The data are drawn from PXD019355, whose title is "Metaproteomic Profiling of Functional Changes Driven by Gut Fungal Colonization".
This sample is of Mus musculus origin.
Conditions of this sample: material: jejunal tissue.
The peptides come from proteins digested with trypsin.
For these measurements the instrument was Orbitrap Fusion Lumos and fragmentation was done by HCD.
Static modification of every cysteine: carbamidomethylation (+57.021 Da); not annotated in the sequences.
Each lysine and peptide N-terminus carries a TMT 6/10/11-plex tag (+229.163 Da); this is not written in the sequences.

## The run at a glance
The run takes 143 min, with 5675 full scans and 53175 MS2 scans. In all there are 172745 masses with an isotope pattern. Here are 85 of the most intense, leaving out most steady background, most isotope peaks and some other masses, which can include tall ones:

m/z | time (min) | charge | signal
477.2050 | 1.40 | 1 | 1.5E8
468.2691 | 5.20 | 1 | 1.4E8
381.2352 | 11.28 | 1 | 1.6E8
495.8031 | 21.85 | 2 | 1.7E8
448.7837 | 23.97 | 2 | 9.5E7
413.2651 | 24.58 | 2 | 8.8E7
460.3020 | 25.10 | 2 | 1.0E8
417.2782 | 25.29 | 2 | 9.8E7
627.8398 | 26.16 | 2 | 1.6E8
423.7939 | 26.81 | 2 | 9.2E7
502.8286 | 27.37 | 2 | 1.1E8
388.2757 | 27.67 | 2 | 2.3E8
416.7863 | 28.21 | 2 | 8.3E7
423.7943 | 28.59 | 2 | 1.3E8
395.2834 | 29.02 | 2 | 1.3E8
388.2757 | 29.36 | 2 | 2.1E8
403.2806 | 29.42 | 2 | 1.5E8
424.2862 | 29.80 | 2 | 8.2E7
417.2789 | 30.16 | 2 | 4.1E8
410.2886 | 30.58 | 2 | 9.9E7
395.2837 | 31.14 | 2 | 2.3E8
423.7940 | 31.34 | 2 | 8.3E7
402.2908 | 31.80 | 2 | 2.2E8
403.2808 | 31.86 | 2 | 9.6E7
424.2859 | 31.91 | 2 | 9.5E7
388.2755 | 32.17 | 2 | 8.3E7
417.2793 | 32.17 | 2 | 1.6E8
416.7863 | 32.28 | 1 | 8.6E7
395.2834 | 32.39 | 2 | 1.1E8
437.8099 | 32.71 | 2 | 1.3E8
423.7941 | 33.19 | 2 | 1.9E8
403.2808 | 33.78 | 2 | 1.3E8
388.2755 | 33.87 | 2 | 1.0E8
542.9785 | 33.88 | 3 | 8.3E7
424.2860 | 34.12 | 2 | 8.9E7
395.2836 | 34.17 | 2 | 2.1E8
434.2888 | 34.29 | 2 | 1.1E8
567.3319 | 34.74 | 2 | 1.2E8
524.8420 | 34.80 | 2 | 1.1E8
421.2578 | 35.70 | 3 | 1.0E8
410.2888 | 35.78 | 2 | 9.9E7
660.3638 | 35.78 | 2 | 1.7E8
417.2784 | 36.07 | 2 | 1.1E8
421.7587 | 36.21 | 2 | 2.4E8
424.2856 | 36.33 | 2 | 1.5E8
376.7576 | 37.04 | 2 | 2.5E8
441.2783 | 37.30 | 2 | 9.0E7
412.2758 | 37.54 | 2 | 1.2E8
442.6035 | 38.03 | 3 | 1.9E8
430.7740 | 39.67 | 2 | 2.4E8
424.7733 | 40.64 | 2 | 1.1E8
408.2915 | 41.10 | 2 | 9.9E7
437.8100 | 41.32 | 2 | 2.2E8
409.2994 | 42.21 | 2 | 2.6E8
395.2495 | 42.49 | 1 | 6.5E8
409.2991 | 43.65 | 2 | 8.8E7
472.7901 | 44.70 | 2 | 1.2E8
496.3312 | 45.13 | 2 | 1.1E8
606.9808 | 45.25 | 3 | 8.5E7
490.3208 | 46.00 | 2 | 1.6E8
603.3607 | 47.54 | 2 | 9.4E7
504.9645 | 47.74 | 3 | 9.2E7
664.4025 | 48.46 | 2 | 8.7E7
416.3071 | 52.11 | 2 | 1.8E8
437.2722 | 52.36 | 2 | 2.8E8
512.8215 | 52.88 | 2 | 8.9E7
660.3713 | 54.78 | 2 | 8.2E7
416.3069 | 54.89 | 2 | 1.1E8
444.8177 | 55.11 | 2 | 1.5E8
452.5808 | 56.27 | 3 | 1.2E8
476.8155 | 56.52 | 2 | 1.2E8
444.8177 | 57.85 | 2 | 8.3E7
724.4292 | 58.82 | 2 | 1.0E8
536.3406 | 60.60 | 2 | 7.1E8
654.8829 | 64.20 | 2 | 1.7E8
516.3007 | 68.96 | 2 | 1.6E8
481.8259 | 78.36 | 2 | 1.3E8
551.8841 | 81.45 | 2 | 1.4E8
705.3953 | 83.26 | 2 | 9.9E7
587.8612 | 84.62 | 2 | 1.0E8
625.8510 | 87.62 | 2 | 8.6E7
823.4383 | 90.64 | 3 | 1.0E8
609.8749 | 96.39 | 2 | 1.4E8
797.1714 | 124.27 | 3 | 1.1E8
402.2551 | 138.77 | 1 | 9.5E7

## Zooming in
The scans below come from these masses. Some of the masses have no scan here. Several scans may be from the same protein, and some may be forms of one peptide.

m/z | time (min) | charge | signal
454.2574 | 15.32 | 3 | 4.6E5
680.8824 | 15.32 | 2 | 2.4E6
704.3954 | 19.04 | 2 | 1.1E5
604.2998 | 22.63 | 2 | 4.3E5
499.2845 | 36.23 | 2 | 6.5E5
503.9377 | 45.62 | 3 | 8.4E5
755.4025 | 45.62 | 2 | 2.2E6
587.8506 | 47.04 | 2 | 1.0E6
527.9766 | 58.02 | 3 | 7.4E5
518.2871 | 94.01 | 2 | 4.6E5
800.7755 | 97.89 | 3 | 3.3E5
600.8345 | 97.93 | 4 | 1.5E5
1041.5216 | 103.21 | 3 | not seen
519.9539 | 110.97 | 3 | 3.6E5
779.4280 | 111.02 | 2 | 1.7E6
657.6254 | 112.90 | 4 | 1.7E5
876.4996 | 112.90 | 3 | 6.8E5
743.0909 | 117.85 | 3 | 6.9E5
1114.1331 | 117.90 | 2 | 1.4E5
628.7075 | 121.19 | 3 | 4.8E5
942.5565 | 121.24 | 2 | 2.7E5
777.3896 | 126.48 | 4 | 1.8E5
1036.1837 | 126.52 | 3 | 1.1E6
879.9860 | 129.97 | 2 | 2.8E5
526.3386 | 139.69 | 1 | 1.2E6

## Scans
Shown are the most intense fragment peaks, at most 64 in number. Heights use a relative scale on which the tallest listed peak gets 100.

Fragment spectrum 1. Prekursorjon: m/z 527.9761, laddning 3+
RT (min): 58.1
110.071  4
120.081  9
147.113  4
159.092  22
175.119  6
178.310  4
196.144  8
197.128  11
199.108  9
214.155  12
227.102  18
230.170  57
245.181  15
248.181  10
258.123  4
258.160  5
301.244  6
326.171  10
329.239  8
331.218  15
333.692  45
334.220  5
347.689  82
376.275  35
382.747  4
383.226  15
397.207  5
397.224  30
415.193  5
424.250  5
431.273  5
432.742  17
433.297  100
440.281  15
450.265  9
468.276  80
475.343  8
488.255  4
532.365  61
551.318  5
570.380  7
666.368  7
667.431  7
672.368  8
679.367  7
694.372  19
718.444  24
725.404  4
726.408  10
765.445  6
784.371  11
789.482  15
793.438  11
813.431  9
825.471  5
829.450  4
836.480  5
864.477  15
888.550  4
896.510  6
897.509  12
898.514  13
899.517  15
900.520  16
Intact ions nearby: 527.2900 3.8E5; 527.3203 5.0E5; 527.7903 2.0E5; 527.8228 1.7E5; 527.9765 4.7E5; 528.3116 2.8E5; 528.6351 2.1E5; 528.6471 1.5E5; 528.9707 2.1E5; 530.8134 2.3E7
What each peak is: [(376.275, "y1+ +K"), (433.297, "y2+ +G"), (532.365, "y3+ +V"), (718.444, "y4+ +W"), (789.482, "y5+ +A"), (888.550, "y6+ +V"), (331.218, "b1+ +T"), (468.276, "b2+ +H"), (694.372, "b4+ +PE"), (347.689, "b4++"), (793.438, "b5+ +V"), (397.224, "b5++"), (864.477, "b6+ +A"), (432.742, "b6++"), (450.265, "b2-H2O+"), (440.281, "a2+"), (765.445, "a5+"), (836.480, "a6+"), (199.108, "internal-PE-CO"), (227.102, "internal-PE"), (258.123, "internal-AW"), (326.171, "internal-PEV"), (397.207, "internal-PEVA"), (110.071, "immonium H"), (159.092, "immonium W"), (230.170, "whole tag")]
Candidates, best first:
* THPEVAWVGK: firm, 99%
Protein: Dihydrolipoyl dehydrogenase, mitochondrial (Dld, O08749)

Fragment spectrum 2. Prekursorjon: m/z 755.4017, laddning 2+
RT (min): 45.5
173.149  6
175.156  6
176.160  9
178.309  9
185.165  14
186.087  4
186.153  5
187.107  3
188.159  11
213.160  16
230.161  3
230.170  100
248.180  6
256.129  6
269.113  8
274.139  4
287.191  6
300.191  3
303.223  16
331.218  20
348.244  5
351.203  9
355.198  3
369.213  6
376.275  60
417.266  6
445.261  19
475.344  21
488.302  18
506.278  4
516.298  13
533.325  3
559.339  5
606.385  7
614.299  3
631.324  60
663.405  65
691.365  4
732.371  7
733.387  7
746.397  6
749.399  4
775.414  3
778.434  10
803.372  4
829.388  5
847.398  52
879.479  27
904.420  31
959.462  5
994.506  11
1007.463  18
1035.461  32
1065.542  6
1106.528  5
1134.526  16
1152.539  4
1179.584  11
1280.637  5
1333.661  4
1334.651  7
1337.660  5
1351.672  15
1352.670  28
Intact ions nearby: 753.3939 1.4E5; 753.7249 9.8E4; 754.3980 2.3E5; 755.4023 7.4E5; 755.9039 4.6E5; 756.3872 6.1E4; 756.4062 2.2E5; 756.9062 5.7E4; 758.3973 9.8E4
What each peak is: [(376.275, "y1+ +K"), (475.344, "y2+ +V"), (606.385, "y3+ +M"), (663.405, "y4+ +G"), (778.434, "y5+ +D"), (879.479, "y6+ +T"), (994.506, "y7+ +D"), (1065.542, "y8+ +A"), (1179.584, "y9+ +N"), (331.218, "b1+ +T"), (445.261, "b2+ +N"), (516.298, "b3+ +A"), (631.324, "b4+ +D"), (732.371, "b5+ +T"), (847.398, "b6+ +D"), (904.420, "b7+ +G"), (1035.461, "b8+ +M"), (1134.526, "b9+ +V"), (614.299, "b4-NH3+"), (829.388, "b6-H2O+"), (303.223, "a1+"), (417.266, "a2+"), (488.302, "a3+"), (1007.463, "a8+"), (1106.528, "a9+"), (746.397, "prec-H2O++"), (186.087, "internal-NA"), (230.170, "whole tag")]
Candidates, best first:
* TNADTDGMVK: firm, 99%
Protein: Dihydrolipoyl dehydrogenase, mitochondrial (Dld, O08749)

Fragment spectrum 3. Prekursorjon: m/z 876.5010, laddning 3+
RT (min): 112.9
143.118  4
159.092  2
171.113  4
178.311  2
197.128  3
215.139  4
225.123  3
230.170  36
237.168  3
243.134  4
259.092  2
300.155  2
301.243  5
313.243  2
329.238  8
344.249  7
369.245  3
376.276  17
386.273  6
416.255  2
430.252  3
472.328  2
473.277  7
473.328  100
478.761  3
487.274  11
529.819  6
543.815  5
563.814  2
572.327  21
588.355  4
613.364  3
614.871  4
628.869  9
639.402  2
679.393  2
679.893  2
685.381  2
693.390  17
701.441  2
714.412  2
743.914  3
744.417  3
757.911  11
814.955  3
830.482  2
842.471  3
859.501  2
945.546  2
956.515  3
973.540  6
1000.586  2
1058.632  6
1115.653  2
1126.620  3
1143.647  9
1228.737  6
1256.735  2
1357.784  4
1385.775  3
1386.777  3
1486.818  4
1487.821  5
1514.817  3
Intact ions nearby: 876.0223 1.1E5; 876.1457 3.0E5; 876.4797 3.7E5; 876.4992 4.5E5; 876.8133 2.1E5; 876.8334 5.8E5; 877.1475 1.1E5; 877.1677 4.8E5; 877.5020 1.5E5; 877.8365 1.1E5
What each peak is: [(376.276, "y1+ +K"), (473.328, "y2+ +P"), (237.168, "y2++"), (588.355, "y3+ +D"), (701.441, "y4+ +L"), (830.482, "y5+ +E"), (1000.586, "y7+ +GI"), (386.273, "b1+ +R"), (859.501, "b5+"), (430.252, "b5++"), (973.540, "b6+ +N"), (487.274, "b6++"), (543.815, "b7++ +L"), (1143.647, "b8+ +G"), (572.327, "b8++"), (1256.735, "b9+ +L"), (628.869, "b9++"), (1385.775, "b10+ +E"), (693.390, "b10++"), (1514.817, "b11+ +E"), (757.911, "b11++"), (613.364, "b3-NH3+"), (714.412, "b4-NH3+"), (842.471, "b5-NH3+"), (956.515, "b6-NH3+"), (478.761, "b6-NH3++"), (563.814, "b8-NH3++"), (945.546, "a6+"), (1115.653, "a8+"), (1228.737, "a9+"), (1357.784, "a10+"), (1486.818, "a11+"), (143.118, "internal-LG-CO"), (171.113, "internal-LG"), (215.139, "internal-LE-CO"), (225.123, "internal-LE-H2O"), (243.134, "internal-LE"), (259.092, "internal-EE"), (300.155, "internal-GLE"), (230.170, "whole tag"), (1386.777, "b10+ 13C"), (1487.821, "a11+ 13C")]
Candidates, best first:
* RPFTQNLGLEELGIELDPK: firm, 99%
Protein: Dihydrolipoyl dehydrogenase, mitochondrial (Dld, O08749)

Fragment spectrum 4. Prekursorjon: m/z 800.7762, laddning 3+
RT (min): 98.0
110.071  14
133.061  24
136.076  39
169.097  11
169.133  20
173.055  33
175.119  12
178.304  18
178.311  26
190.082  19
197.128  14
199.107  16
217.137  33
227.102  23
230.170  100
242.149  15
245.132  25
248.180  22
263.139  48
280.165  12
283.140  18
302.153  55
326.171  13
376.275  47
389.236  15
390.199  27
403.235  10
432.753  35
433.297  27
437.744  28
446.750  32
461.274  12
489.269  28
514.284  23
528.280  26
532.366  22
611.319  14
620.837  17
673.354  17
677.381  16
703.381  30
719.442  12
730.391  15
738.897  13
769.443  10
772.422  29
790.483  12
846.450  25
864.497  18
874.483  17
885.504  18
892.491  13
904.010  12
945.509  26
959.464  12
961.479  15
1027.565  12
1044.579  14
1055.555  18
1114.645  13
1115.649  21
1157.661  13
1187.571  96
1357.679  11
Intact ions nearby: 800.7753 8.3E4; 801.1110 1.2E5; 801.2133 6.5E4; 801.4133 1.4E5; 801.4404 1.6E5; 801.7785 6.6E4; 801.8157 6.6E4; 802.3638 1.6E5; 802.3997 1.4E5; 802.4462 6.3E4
Compared with scan 1, the neutral mass is about 818.40 Da heavier. The peaks in common include that scan's y1+, y2+ and y3+.
What each peak is: [(376.275, "y1+ +K"), (433.297, "y2+ +G"), (532.366, "y3+ +V"), (1114.645, "y8+"), (390.199, "b1+ +C"), (489.269, "b2+ +V"), (673.354, "b4+ +PS"), (772.422, "b5+ +V"), (885.504, "b6+ +I"), (461.274, "a2+"), (326.171, "internal-PEV"), (110.071, "immonium H"), (136.076, "immonium Y"), (230.170, "whole tag")]
Candidates, best first:
* CVPSVIYTHPEVAWVGK: firm, 99%
Protein: Dihydrolipoyl dehydrogenase, mitochondrial (Dld, O08749)

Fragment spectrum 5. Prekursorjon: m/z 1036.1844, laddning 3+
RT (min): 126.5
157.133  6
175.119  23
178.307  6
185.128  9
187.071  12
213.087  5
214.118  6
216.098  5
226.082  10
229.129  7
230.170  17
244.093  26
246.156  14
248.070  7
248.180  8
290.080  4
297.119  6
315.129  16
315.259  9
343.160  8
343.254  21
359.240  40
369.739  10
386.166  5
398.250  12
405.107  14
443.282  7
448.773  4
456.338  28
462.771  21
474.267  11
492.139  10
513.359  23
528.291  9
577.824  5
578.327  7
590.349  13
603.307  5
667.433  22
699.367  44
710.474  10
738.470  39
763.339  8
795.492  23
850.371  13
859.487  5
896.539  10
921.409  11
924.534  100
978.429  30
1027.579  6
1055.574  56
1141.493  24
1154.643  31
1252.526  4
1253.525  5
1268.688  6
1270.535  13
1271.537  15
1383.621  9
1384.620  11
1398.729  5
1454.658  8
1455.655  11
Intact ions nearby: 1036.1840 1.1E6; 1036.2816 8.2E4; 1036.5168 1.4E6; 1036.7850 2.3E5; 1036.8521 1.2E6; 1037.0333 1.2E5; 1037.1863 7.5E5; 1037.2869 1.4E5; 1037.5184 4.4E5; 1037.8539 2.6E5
What each peak is: [(175.119, "y1+ +R"), (246.156, "y2+ +A"), (359.240, "y3+ +I"), (474.267, "y4+ +D"), (603.307, "y5+ +E"), (763.339, "y6+ +C"), (850.371, "y7+ +S"), (921.409, "y8+ +A"), (978.429, "y9+ +G"), (1141.493, "y10+ +Y"), (1270.535, "y11+ +E"), (1383.621, "y12+ +L"), (1454.658, "y13+ +A"), (343.254, "b1+ +I"), (456.338, "b2+ +L"), (513.359, "b3+ +G"), (667.433, "b5+ +PG"), (738.470, "b6+ +A"), (795.492, "b7+ +G"), (924.534, "b8+ +E"), (1055.574, "b9+ +M"), (1154.643, "b10+ +V"), (1268.688, "b11+ +N"), (229.129, "y2-NH3+"), (1252.526, "y11-H2O+"), (315.259, "a1+"), (710.474, "a6+"), (896.539, "a8+"), (1027.579, "a9+"), (157.133, "internal-AL-CO"), (185.128, "internal-AL"), (187.071, "internal-GE"), (214.118, "internal-VN"), (216.098, "internal-GAS"), (226.082, "internal-NE-H2O"), (244.093, "internal-NE"), (248.070, "internal-SC"), (290.080, "internal-CE"), (297.119, "internal-NEA-H2O"), (315.129, "internal-NEA"), (343.160, "internal-VNE"), (386.166, "internal-NEAA"), (405.107, "internal-CED"), (492.139, "internal-SCED"), (230.170, "whole tag"), (1253.525, "y11-H2O+ 13C"), (1271.537, "y11+ 13C"), (1384.620, "y12+ 13C"), (1455.655, "y13+ 13C")]
Candidates, best first:
* ILGPGAGEMVNEAALALEYGASCEDIAR: firm, 99%
Protein: Dihydrolipoyl dehydrogenase, mitochondrial (Dld, O08749)

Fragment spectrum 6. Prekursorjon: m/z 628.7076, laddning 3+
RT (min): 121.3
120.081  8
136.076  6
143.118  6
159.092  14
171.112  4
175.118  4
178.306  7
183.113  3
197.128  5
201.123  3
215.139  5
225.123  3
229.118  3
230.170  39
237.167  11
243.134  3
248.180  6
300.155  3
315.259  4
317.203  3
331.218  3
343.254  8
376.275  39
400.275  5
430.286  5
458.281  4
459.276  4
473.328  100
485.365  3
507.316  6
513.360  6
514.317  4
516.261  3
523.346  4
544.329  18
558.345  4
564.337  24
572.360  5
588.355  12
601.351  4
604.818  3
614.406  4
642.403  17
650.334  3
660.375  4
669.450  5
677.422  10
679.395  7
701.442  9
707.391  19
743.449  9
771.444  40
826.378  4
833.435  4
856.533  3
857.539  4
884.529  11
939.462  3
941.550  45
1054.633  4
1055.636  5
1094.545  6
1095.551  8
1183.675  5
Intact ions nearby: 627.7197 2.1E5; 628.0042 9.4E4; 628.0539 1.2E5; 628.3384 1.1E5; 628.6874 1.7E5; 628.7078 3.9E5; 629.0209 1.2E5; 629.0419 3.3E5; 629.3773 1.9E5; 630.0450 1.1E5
Against scan 3, the neutral mass is about 743.38 Da lighter. Shared peaks include scan 3's y1+, y2+, y2++, y3+ and y4+. Shifted by that mass: that scan's b8+ to 400.275 (b2+ here), b9+ to 513.360 (b3+ here), b10+ to 642.403 (b4+ here), b11+ to 771.444 (b5+ here).
What each peak is: [(376.275, "y1+ +K"), (473.328, "y2+ +P"), (237.167, "y2++"), (588.355, "y3+ +D"), (701.442, "y4+ +L"), (343.254, "b1+ +L"), (400.275, "b2+ +G"), (513.360, "b3+ +L"), (642.403, "b4+ +E"), (771.444, "b5+ +E"), (884.529, "b6+ +L"), (941.550, "b7+ +G"), (1054.633, "b8+ +I"), (1183.675, "b9+ +E"), (315.259, "a1+"), (485.365, "a3+"), (614.406, "a4+"), (743.449, "a5+"), (856.533, "a6+"), (143.118, "internal-GL-CO"), (171.112, "internal-GL"), (201.123, "internal-LD-CO"), (215.139, "internal-LE-CO"), (225.123, "internal-LE-H2O"), (229.118, "internal-LD"), (243.134, "internal-LE"), (300.155, "internal-GLE"), (230.170, "whole tag"), (1055.636, "b8+ 13C")]
Candidates, best first:
* LGLEELGIELDPK: firm, 99%
Protein: Dihydrolipoyl dehydrogenase, mitochondrial (Dld, O08749)

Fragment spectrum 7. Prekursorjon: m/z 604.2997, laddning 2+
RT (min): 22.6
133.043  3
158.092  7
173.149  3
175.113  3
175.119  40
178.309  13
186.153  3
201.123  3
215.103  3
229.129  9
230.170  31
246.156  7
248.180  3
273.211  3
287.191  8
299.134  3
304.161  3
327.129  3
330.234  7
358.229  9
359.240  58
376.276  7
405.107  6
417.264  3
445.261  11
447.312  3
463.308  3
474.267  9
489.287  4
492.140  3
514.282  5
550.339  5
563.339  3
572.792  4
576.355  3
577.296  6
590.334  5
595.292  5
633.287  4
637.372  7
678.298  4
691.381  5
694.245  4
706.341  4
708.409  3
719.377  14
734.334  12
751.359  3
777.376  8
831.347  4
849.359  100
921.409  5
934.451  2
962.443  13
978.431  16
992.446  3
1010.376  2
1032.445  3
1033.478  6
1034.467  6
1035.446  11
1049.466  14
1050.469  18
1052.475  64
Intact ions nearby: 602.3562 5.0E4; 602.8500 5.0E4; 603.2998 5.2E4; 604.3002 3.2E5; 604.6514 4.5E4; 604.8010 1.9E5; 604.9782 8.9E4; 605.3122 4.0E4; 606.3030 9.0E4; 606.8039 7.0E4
Compared with scan 5, the neutral mass is about 1898.95 Da lighter. Shared peaks include scan 5's y1+, y2+, y3+, y4+ and y8+.
What each peak is: [(175.119, "y1+ +R"), (246.156, "y2+ +A"), (359.240, "y3+ +I"), (474.267, "y4+ +D"), (921.409, "y8+"), (287.191, "b1+ +G"), (358.229, "b2+ +A"), (445.261, "b3+ +S"), (734.334, "b5+ +CE"), (849.359, "b6+ +D"), (962.443, "b7+ +I"), (1033.478, "b8+ +A"), (158.092, "y1-NH3+"), (229.129, "y2-NH3+"), (831.347, "b6-H2O+"), (330.234, "a2+"), (417.264, "a3+"), (706.341, "a5+"), (934.451, "a7+"), (595.292, "prec-H2O++"), (405.107, "internal-CED"), (492.140, "internal-SCED"), (133.043, "immonium C(cam)"), (230.170, "whole tag")]
Candidates, best first:
* GASCEDIAR: firm, 99%
Protein: Dihydrolipoyl dehydrogenase, mitochondrial (Dld, O08749)

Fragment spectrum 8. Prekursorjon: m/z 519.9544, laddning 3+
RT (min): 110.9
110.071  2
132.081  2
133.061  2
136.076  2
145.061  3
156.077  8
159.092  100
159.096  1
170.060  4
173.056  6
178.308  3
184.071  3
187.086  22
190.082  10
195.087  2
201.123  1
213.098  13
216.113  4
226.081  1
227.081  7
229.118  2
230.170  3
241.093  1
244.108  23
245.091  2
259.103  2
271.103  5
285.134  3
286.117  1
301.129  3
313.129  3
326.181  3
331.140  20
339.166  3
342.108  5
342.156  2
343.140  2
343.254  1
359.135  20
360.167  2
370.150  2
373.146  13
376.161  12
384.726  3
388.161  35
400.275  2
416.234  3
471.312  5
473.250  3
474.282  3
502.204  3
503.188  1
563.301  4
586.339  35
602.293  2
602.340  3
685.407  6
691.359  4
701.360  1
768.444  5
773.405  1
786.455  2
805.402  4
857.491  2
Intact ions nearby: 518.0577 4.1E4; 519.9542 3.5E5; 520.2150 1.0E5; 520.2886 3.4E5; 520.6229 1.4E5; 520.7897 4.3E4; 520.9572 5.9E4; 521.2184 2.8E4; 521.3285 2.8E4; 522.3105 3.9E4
What each peak is: [(156.077, "y1+ +H"), (213.098, "y2+ +G"), (326.181, "y3+ +L"), (473.250, "y4+ +F"), (602.293, "y5+ +E"), (701.360, "y6+ +V"), (343.254, "b1+ +L"), (400.275, "b2+ +G"), (471.312, "b3+ +A"), (586.339, "b4+ +D"), (685.407, "b5+ +V"), (786.455, "b6+ +T"), (857.491, "b7+ +A"), (195.087, "y2-H2O+"), (768.444, "b6-H2O+"), (110.071, "immonium H"), (230.170, "whole tag")]
Candidates, best first:
* LGADVTAVEFLGH: firm, 99%
Protein: Dihydrolipoyl dehydrogenase, mitochondrial (Dld, O08749)

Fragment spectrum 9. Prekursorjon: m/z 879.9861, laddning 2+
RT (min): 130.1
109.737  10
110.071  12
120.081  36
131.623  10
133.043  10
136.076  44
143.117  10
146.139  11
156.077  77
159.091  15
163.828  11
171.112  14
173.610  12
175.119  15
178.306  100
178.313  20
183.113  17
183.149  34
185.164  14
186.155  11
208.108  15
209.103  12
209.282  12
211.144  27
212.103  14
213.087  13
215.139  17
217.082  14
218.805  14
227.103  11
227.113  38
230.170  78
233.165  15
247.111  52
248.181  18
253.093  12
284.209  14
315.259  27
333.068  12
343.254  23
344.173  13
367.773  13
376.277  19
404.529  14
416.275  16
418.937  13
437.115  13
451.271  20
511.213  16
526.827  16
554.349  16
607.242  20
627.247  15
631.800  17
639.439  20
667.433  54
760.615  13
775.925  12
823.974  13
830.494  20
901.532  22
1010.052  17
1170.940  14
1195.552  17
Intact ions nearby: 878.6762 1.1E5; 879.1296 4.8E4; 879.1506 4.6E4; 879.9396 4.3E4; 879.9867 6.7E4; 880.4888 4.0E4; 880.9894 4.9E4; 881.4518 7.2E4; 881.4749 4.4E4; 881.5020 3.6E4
What each peak is: [(247.111, "y2+ +PM"), (343.254, "b1+ +I"), (554.349, "b3+ +PN"), (667.433, "b4+ +I"), (830.494, "b5+ +Y"), (901.532, "b6+ +A"), (315.259, "a1+"), (639.439, "a4+"), (136.076, "immonium Y"), (230.170, "whole tag")]
Candidates, best first:
* IPNIYAIGDVVAGPM: fair, 70%
* something else: speculative, 30%
Protein: Dihydrolipoyl dehydrogenase, mitochondrial (Dld, O08749), if the peptide is right

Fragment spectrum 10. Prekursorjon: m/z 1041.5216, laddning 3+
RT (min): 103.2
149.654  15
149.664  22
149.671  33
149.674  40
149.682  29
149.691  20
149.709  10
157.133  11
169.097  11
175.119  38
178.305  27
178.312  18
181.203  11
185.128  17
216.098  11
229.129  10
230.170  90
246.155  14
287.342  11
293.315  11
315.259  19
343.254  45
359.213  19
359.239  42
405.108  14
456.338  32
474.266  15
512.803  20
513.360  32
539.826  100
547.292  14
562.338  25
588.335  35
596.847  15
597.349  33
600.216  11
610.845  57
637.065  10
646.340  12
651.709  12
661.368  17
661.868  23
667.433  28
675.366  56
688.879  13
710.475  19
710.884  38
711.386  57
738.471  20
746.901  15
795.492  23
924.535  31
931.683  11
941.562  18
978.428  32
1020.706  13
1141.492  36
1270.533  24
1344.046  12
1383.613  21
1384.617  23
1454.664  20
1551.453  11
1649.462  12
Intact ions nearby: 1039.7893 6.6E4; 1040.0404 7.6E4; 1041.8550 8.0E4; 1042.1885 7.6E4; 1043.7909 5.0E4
Relative to scan 5, this peptide measures about 16.01 Da heavier. The peaks in common include scan 5's y2+, y3+, y4+, y9+, y10+, y11+, y12+ and y13+.
What each peak is: [(175.119, "y1+ +R"), (246.155, "y2+ +A"), (359.239, "y3+ +I"), (474.266, "y4+ +D"), (978.428, "y9+"), (1141.492, "y10+ +Y"), (1270.533, "y11+ +E"), (1383.613, "y12+ +L"), (1454.664, "y13+ +A"), (343.254, "b1+ +I"), (456.338, "b2+ +L"), (513.360, "b3+ +G"), (667.433, "b5+ +PG"), (738.471, "b6+ +A"), (795.492, "b7+ +G"), (924.535, "b8+ +E"), (229.129, "y2-NH3+"), (315.259, "a1+"), (710.475, "a6+"), (216.098, "internal-GAS"), (405.108, "internal-CED"), (230.170, "whole tag"), (1384.617, "y12+ 13C")]
Candidates, best first:
* ILGPGAGEM(ox)VNEAALALEYGASCEDIAR: good, 90%
Protein: Dihydrolipoyl dehydrogenase, mitochondrial (Dld, O08749)

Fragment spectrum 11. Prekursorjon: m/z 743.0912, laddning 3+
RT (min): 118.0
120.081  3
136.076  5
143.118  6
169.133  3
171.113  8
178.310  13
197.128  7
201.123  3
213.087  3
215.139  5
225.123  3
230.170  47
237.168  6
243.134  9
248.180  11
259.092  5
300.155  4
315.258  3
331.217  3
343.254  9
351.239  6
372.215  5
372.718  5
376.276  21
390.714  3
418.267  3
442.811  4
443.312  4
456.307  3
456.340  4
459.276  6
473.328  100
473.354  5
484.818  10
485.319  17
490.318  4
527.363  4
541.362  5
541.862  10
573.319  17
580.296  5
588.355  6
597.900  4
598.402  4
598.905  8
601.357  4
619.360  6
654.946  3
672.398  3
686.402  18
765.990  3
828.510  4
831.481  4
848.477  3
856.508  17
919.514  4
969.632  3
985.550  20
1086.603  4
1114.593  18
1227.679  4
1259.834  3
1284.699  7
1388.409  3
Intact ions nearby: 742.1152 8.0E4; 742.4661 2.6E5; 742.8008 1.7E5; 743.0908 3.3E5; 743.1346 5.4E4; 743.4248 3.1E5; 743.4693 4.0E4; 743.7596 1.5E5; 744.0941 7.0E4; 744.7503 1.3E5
Relative to scan 6, the neutral mass is about 343.15 Da heavier. The peaks in common include that scan's y1+, y2+, y2++ and y3+. Moved by the same mass: that scan's b1+ to 686.402 (b4+ here), b3+ to 856.508 (b6+ here), b4+ to 985.550 (b7+ here), b5+ to 1114.593 (b8+ here), b6+ to 1227.679 (b9+ here).
What each peak is: [(376.276, "y1+ +K"), (473.328, "y2+ +P"), (237.168, "y2++"), (588.355, "y3+ +D"), (331.217, "b1+ +T"), (459.276, "b2+ +Q"), (573.319, "b3+ +N"), (686.402, "b4+ +L"), (856.508, "b6+ +GL"), (985.550, "b7+ +E"), (1114.593, "b8+ +E"), (1227.679, "b9+ +L"), (1284.699, "b10+ +G"), (828.510, "a6+"), (1086.603, "a8+"), (143.118, "internal-LG-CO"), (171.113, "internal-LG"), (213.087, "internal-DP"), (215.139, "internal-LE-CO"), (225.123, "internal-LE-H2O"), (243.134, "internal-LE"), (259.092, "internal-EE"), (300.155, "internal-GLE"), (230.170, "whole tag")]
Candidates, best first:
* TQNLGLEELGIELDPK: firm, 99%
Protein: Dihydrolipoyl dehydrogenase, mitochondrial (Dld, O08749)

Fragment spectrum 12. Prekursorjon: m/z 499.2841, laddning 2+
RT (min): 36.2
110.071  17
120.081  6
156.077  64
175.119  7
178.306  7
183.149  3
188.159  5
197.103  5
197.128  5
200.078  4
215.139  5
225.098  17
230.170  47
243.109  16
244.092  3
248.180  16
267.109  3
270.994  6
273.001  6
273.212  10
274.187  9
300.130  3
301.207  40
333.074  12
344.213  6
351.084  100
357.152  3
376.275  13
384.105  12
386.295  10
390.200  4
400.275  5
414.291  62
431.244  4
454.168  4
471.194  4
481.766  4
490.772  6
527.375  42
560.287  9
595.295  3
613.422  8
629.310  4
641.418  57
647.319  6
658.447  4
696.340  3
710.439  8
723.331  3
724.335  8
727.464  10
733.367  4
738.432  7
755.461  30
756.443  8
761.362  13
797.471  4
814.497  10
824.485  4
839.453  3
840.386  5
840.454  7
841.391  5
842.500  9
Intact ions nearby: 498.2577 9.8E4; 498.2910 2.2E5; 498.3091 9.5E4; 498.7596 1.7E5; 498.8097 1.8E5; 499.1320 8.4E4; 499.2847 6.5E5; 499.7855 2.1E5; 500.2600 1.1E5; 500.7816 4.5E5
What each peak is: [(156.077, "y1+ +H"), (243.109, "y2+ +S"), (357.152, "y3+ +N"), (471.194, "y4+ +N"), (301.207, "b1+ +A"), (414.291, "b2+ +L"), (527.375, "b3+ +L"), (641.418, "b4+ +N"), (755.461, "b5+ +N"), (842.500, "b6+ +S"), (225.098, "y2-H2O+"), (454.168, "y4-NH3+"), (738.432, "b5-NH3+"), (824.485, "b6-H2O+"), (273.212, "a1+"), (386.295, "a2+"), (613.422, "a4+"), (727.464, "a5+"), (814.497, "a6+"), (490.772, "prec-NH3++"), (110.071, "immonium H"), (230.170, "whole tag")]
Candidates, best first:
* ALLNNSH: firm, 99%
Protein: Dihydrolipoyl dehydrogenase, mitochondrial (Dld, O08749)

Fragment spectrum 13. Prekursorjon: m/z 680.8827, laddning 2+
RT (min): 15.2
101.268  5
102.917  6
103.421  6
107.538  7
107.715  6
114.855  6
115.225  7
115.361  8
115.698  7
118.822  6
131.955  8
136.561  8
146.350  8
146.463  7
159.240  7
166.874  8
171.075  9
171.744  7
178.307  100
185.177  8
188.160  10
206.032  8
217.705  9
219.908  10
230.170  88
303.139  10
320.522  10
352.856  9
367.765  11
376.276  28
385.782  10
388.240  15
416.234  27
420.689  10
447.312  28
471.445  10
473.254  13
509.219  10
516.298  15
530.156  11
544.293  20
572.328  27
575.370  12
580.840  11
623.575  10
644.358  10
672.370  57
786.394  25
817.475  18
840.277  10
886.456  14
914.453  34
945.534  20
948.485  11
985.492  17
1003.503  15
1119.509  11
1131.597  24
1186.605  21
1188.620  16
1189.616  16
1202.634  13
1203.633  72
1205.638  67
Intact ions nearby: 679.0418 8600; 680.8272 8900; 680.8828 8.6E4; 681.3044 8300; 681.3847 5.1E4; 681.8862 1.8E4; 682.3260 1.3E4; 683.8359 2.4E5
What each peak is: [(376.276, "y1+ +K"), (447.312, "y2+ +A"), (575.370, "y3+ +Q"), (817.475, "y5+ +QN"), (945.534, "y7+ +GA"), (416.234, "b2+ +GE"), (473.254, "b3+ +G"), (544.293, "b4+ +A"), (786.394, "b6+ +QN"), (914.453, "b7+ +Q"), (985.492, "b8+ +A"), (388.240, "a2+"), (516.298, "a4+"), (886.456, "a7+"), (672.370, "prec-NH3++"), (230.170, "whole tag")]
Candidates, best first:
* GEGAQNQAK: firm, 99%
Protein: Ribosome-binding protein 1 (Rrbp1, Q99PL5)

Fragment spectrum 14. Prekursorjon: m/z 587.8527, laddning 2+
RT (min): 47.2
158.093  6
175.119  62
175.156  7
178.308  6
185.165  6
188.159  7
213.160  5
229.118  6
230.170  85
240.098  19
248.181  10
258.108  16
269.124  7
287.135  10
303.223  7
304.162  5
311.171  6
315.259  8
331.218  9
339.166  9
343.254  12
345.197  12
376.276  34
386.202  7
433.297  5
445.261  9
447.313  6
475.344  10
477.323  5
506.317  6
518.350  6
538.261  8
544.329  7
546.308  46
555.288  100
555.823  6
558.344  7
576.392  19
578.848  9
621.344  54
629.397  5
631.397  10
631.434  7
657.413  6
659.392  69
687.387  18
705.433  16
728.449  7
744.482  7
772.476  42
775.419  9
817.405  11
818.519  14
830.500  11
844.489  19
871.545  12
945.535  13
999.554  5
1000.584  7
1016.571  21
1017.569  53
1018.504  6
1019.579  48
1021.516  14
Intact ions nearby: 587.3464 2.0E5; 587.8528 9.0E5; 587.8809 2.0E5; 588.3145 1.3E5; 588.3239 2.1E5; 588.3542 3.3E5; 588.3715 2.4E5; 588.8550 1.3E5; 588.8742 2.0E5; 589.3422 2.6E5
What each peak is: [(175.119, "y1+ +R"), (304.162, "y2+ +E"), (629.397, "y5+ +LIV"), (844.489, "y7+ +SQ"), (331.218, "b1+ +T"), (546.308, "b3+ +SQ"), (659.392, "b4+ +L"), (772.476, "b5+ +I"), (871.545, "b6+ +V"), (1000.584, "b7+ +E"), (158.093, "y1-NH3+"), (287.135, "y2-NH3+"), (386.202, "y3-NH3+"), (303.223, "a1+"), (631.397, "a4+"), (744.482, "a5+"), (578.848, "prec-H2O++"), (230.170, "whole tag")]
Candidates, best first:
* TSQLIVER: firm, 99%
Protein: Synaptobrevin homolog YKT6 (Ykt6, Q9CQW1)

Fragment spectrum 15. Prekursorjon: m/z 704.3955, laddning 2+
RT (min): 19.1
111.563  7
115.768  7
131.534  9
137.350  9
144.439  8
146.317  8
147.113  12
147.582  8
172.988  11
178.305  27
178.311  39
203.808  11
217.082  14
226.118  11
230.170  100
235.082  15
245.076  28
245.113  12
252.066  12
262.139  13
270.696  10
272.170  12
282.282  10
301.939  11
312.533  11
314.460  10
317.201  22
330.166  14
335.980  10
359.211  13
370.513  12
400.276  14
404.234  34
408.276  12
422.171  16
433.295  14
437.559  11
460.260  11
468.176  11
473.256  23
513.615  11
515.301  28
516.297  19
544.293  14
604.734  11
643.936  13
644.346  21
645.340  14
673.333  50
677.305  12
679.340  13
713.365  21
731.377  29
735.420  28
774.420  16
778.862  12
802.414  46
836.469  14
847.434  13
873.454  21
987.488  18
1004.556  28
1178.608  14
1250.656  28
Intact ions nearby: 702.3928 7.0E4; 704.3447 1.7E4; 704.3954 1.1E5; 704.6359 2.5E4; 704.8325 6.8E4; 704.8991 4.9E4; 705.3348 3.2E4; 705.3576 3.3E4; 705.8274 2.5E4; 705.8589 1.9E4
What each peak is: [(433.295, "y2+ +GK"), (735.420, "y5+ +SSQ"), (836.469, "y6+ +T"), (1004.556, "y8+ +PA"), (317.201, "b1+ +S"), (404.234, "b2+ +S"), (847.434, "b7+"), (359.211, "y5-H2O++"), (230.170, "whole tag")]
Candidates, best first:
* SSPATSSQGK: fair, 80%
* something else: speculative, 20%
Protein: Ribosome-binding protein 1 (Rrbp1, Q99PL5), if the peptide is right

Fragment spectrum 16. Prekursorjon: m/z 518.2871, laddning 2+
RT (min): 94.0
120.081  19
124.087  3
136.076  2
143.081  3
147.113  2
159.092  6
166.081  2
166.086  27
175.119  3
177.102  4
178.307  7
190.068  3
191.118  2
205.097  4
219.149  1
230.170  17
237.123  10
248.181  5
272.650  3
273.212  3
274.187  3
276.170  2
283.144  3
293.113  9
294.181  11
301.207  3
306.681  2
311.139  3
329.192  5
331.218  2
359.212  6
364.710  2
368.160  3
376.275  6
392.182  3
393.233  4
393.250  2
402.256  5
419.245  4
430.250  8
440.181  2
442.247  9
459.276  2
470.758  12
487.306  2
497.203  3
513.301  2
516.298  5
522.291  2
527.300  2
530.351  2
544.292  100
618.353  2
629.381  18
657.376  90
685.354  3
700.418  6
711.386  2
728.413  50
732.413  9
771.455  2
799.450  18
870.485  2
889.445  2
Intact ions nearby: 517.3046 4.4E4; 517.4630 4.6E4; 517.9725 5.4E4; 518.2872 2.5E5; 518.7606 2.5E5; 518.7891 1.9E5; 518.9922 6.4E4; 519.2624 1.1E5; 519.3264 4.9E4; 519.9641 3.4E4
What each peak is: [(166.086, "y1+ +F"), (237.123, "y2+ +A"), (359.212, "b1+ +E"), (430.250, "b2+ +A"), (544.292, "b3+ +N"), (657.376, "b4+ +L"), (728.413, "b5+ +A"), (799.450, "b6+ +A"), (870.485, "b7+ +A"), (711.386, "b5-NH3+"), (331.218, "a1+"), (402.256, "a2+"), (516.298, "a3+"), (629.381, "a4+"), (700.418, "a5+"), (771.455, "a6+"), (143.081, "internal-AA"), (120.081, "immonium F"), (230.170, "whole tag")]
Candidates, best first:
* EANLAAAF: firm, 99%
Protein: Dihydrolipoyl dehydrogenase, mitochondrial (Dld, O08749)

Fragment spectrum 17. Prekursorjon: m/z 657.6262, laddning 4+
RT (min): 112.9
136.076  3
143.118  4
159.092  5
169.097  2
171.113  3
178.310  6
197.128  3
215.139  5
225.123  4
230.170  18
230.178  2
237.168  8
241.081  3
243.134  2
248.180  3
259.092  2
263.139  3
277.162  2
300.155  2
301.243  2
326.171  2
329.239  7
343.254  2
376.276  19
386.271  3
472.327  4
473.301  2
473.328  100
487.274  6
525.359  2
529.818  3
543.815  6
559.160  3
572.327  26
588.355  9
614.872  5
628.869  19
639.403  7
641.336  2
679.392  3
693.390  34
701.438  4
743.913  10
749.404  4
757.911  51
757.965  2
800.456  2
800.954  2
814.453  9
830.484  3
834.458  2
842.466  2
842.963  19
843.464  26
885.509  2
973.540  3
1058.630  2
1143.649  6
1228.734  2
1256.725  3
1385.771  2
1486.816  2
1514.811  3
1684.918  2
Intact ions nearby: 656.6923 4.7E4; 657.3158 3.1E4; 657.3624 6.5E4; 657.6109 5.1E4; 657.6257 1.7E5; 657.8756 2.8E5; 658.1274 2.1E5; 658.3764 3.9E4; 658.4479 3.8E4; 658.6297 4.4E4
Same neutral mass as scan 3, in a different charge state and at about the same time. Recurring here: scan 3's b11+, b11++, y1+, y2+, y2++, y3+, y4+ and y5+.
What each peak is: [(376.276, "y1+ +K"), (473.328, "y2+ +P"), (237.168, "y2++"), (588.355, "y3+ +D"), (701.438, "y4+ +L"), (830.484, "y5+ +E"), (386.271, "b1+ +R"), (973.540, "b6+"), (487.274, "b6++"), (543.815, "b7++ +L"), (1143.649, "b8+ +G"), (572.327, "b8++"), (1256.725, "b9+ +L"), (628.869, "b9++"), (1385.771, "b10+ +E"), (693.390, "b10++"), (1514.811, "b11+ +E"), (757.911, "b11++"), (814.453, "b12++ +L"), (1684.918, "b13+ +G"), (842.963, "b13++"), (842.466, "b5-NH3+"), (749.404, "b11-NH3++"), (834.458, "b13-NH3++"), (1228.734, "a9+"), (1486.816, "a11+"), (143.118, "internal-LG-CO"), (171.113, "internal-LG"), (215.139, "internal-LE-CO"), (225.123, "internal-LE-H2O"), (241.081, "internal-EE-H2O"), (243.134, "internal-LE"), (259.092, "internal-EE"), (300.155, "internal-GLE"), (326.171, "internal-LDP"), (230.170, "whole tag"), (843.464, "b13++ 13C")]
Candidates, best first:
* RPFTQNLGLEELGIELDPK: firm, 99%
Protein: Dihydrolipoyl dehydrogenase, mitochondrial (Dld, O08749)

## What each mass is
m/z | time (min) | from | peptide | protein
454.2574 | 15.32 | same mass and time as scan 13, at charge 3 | GEGAQNQAK | Rrbp1
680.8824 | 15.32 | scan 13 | GEGAQNQAK | Rrbp1
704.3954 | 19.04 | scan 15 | SSPATSSQGK (uncertain) | Rrbp1, if the peptide is right
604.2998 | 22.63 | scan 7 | GASCEDIAR | Dld
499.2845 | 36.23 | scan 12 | ALLNNSH | Dld
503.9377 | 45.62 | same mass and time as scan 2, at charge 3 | TNADTDGMVK | Dld
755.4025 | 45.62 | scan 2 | TNADTDGMVK | Dld
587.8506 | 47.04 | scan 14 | TSQLIVER | Ykt6
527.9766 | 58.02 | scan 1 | THPEVAWVGK | Dld
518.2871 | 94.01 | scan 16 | EANLAAAF | Dld
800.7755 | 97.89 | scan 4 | CVPSVIYTHPEVAWVGK | Dld
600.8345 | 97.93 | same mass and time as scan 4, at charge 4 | CVPSVIYTHPEVAWVGK | Dld
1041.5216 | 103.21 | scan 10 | ILGPGAGEM(ox)VNEAALALEYGASCEDIAR | Dld
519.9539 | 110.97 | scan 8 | LGADVTAVEFLGH | Dld
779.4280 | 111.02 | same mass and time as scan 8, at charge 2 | LGADVTAVEFLGH | Dld
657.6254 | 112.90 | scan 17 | RPFTQNLGLEELGIELDPK | Dld
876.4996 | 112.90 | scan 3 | RPFTQNLGLEELGIELDPK | Dld
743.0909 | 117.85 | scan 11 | TQNLGLEELGIELDPK | Dld
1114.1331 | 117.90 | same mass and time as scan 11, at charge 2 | TQNLGLEELGIELDPK | Dld
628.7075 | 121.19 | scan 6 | LGLEELGIELDPK | Dld
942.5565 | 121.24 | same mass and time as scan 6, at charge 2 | LGLEELGIELDPK | Dld
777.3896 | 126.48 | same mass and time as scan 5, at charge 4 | ILGPGAGEMVNEAALALEYGASCEDIAR | Dld
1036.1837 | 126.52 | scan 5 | ILGPGAGEMVNEAALALEYGASCEDIAR | Dld
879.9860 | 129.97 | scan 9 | IPNIYAIGDVVAGPM (uncertain) | Dld, if the peptide is right
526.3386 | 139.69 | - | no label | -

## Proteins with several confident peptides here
- Scans 1, 2, 3, 4, 5, 6, 7, 8, 10, 11, 12, 16 and 17: 11 peptides of Dihydrolipoyl dehydrogenase, mitochondrial (Dld, O08749). These scans cover residues 90-96, 235-247, 316-334, 388-404, 431-440, 455-482 and 496-503 of its 509 residues. Scan 9 may belong here too.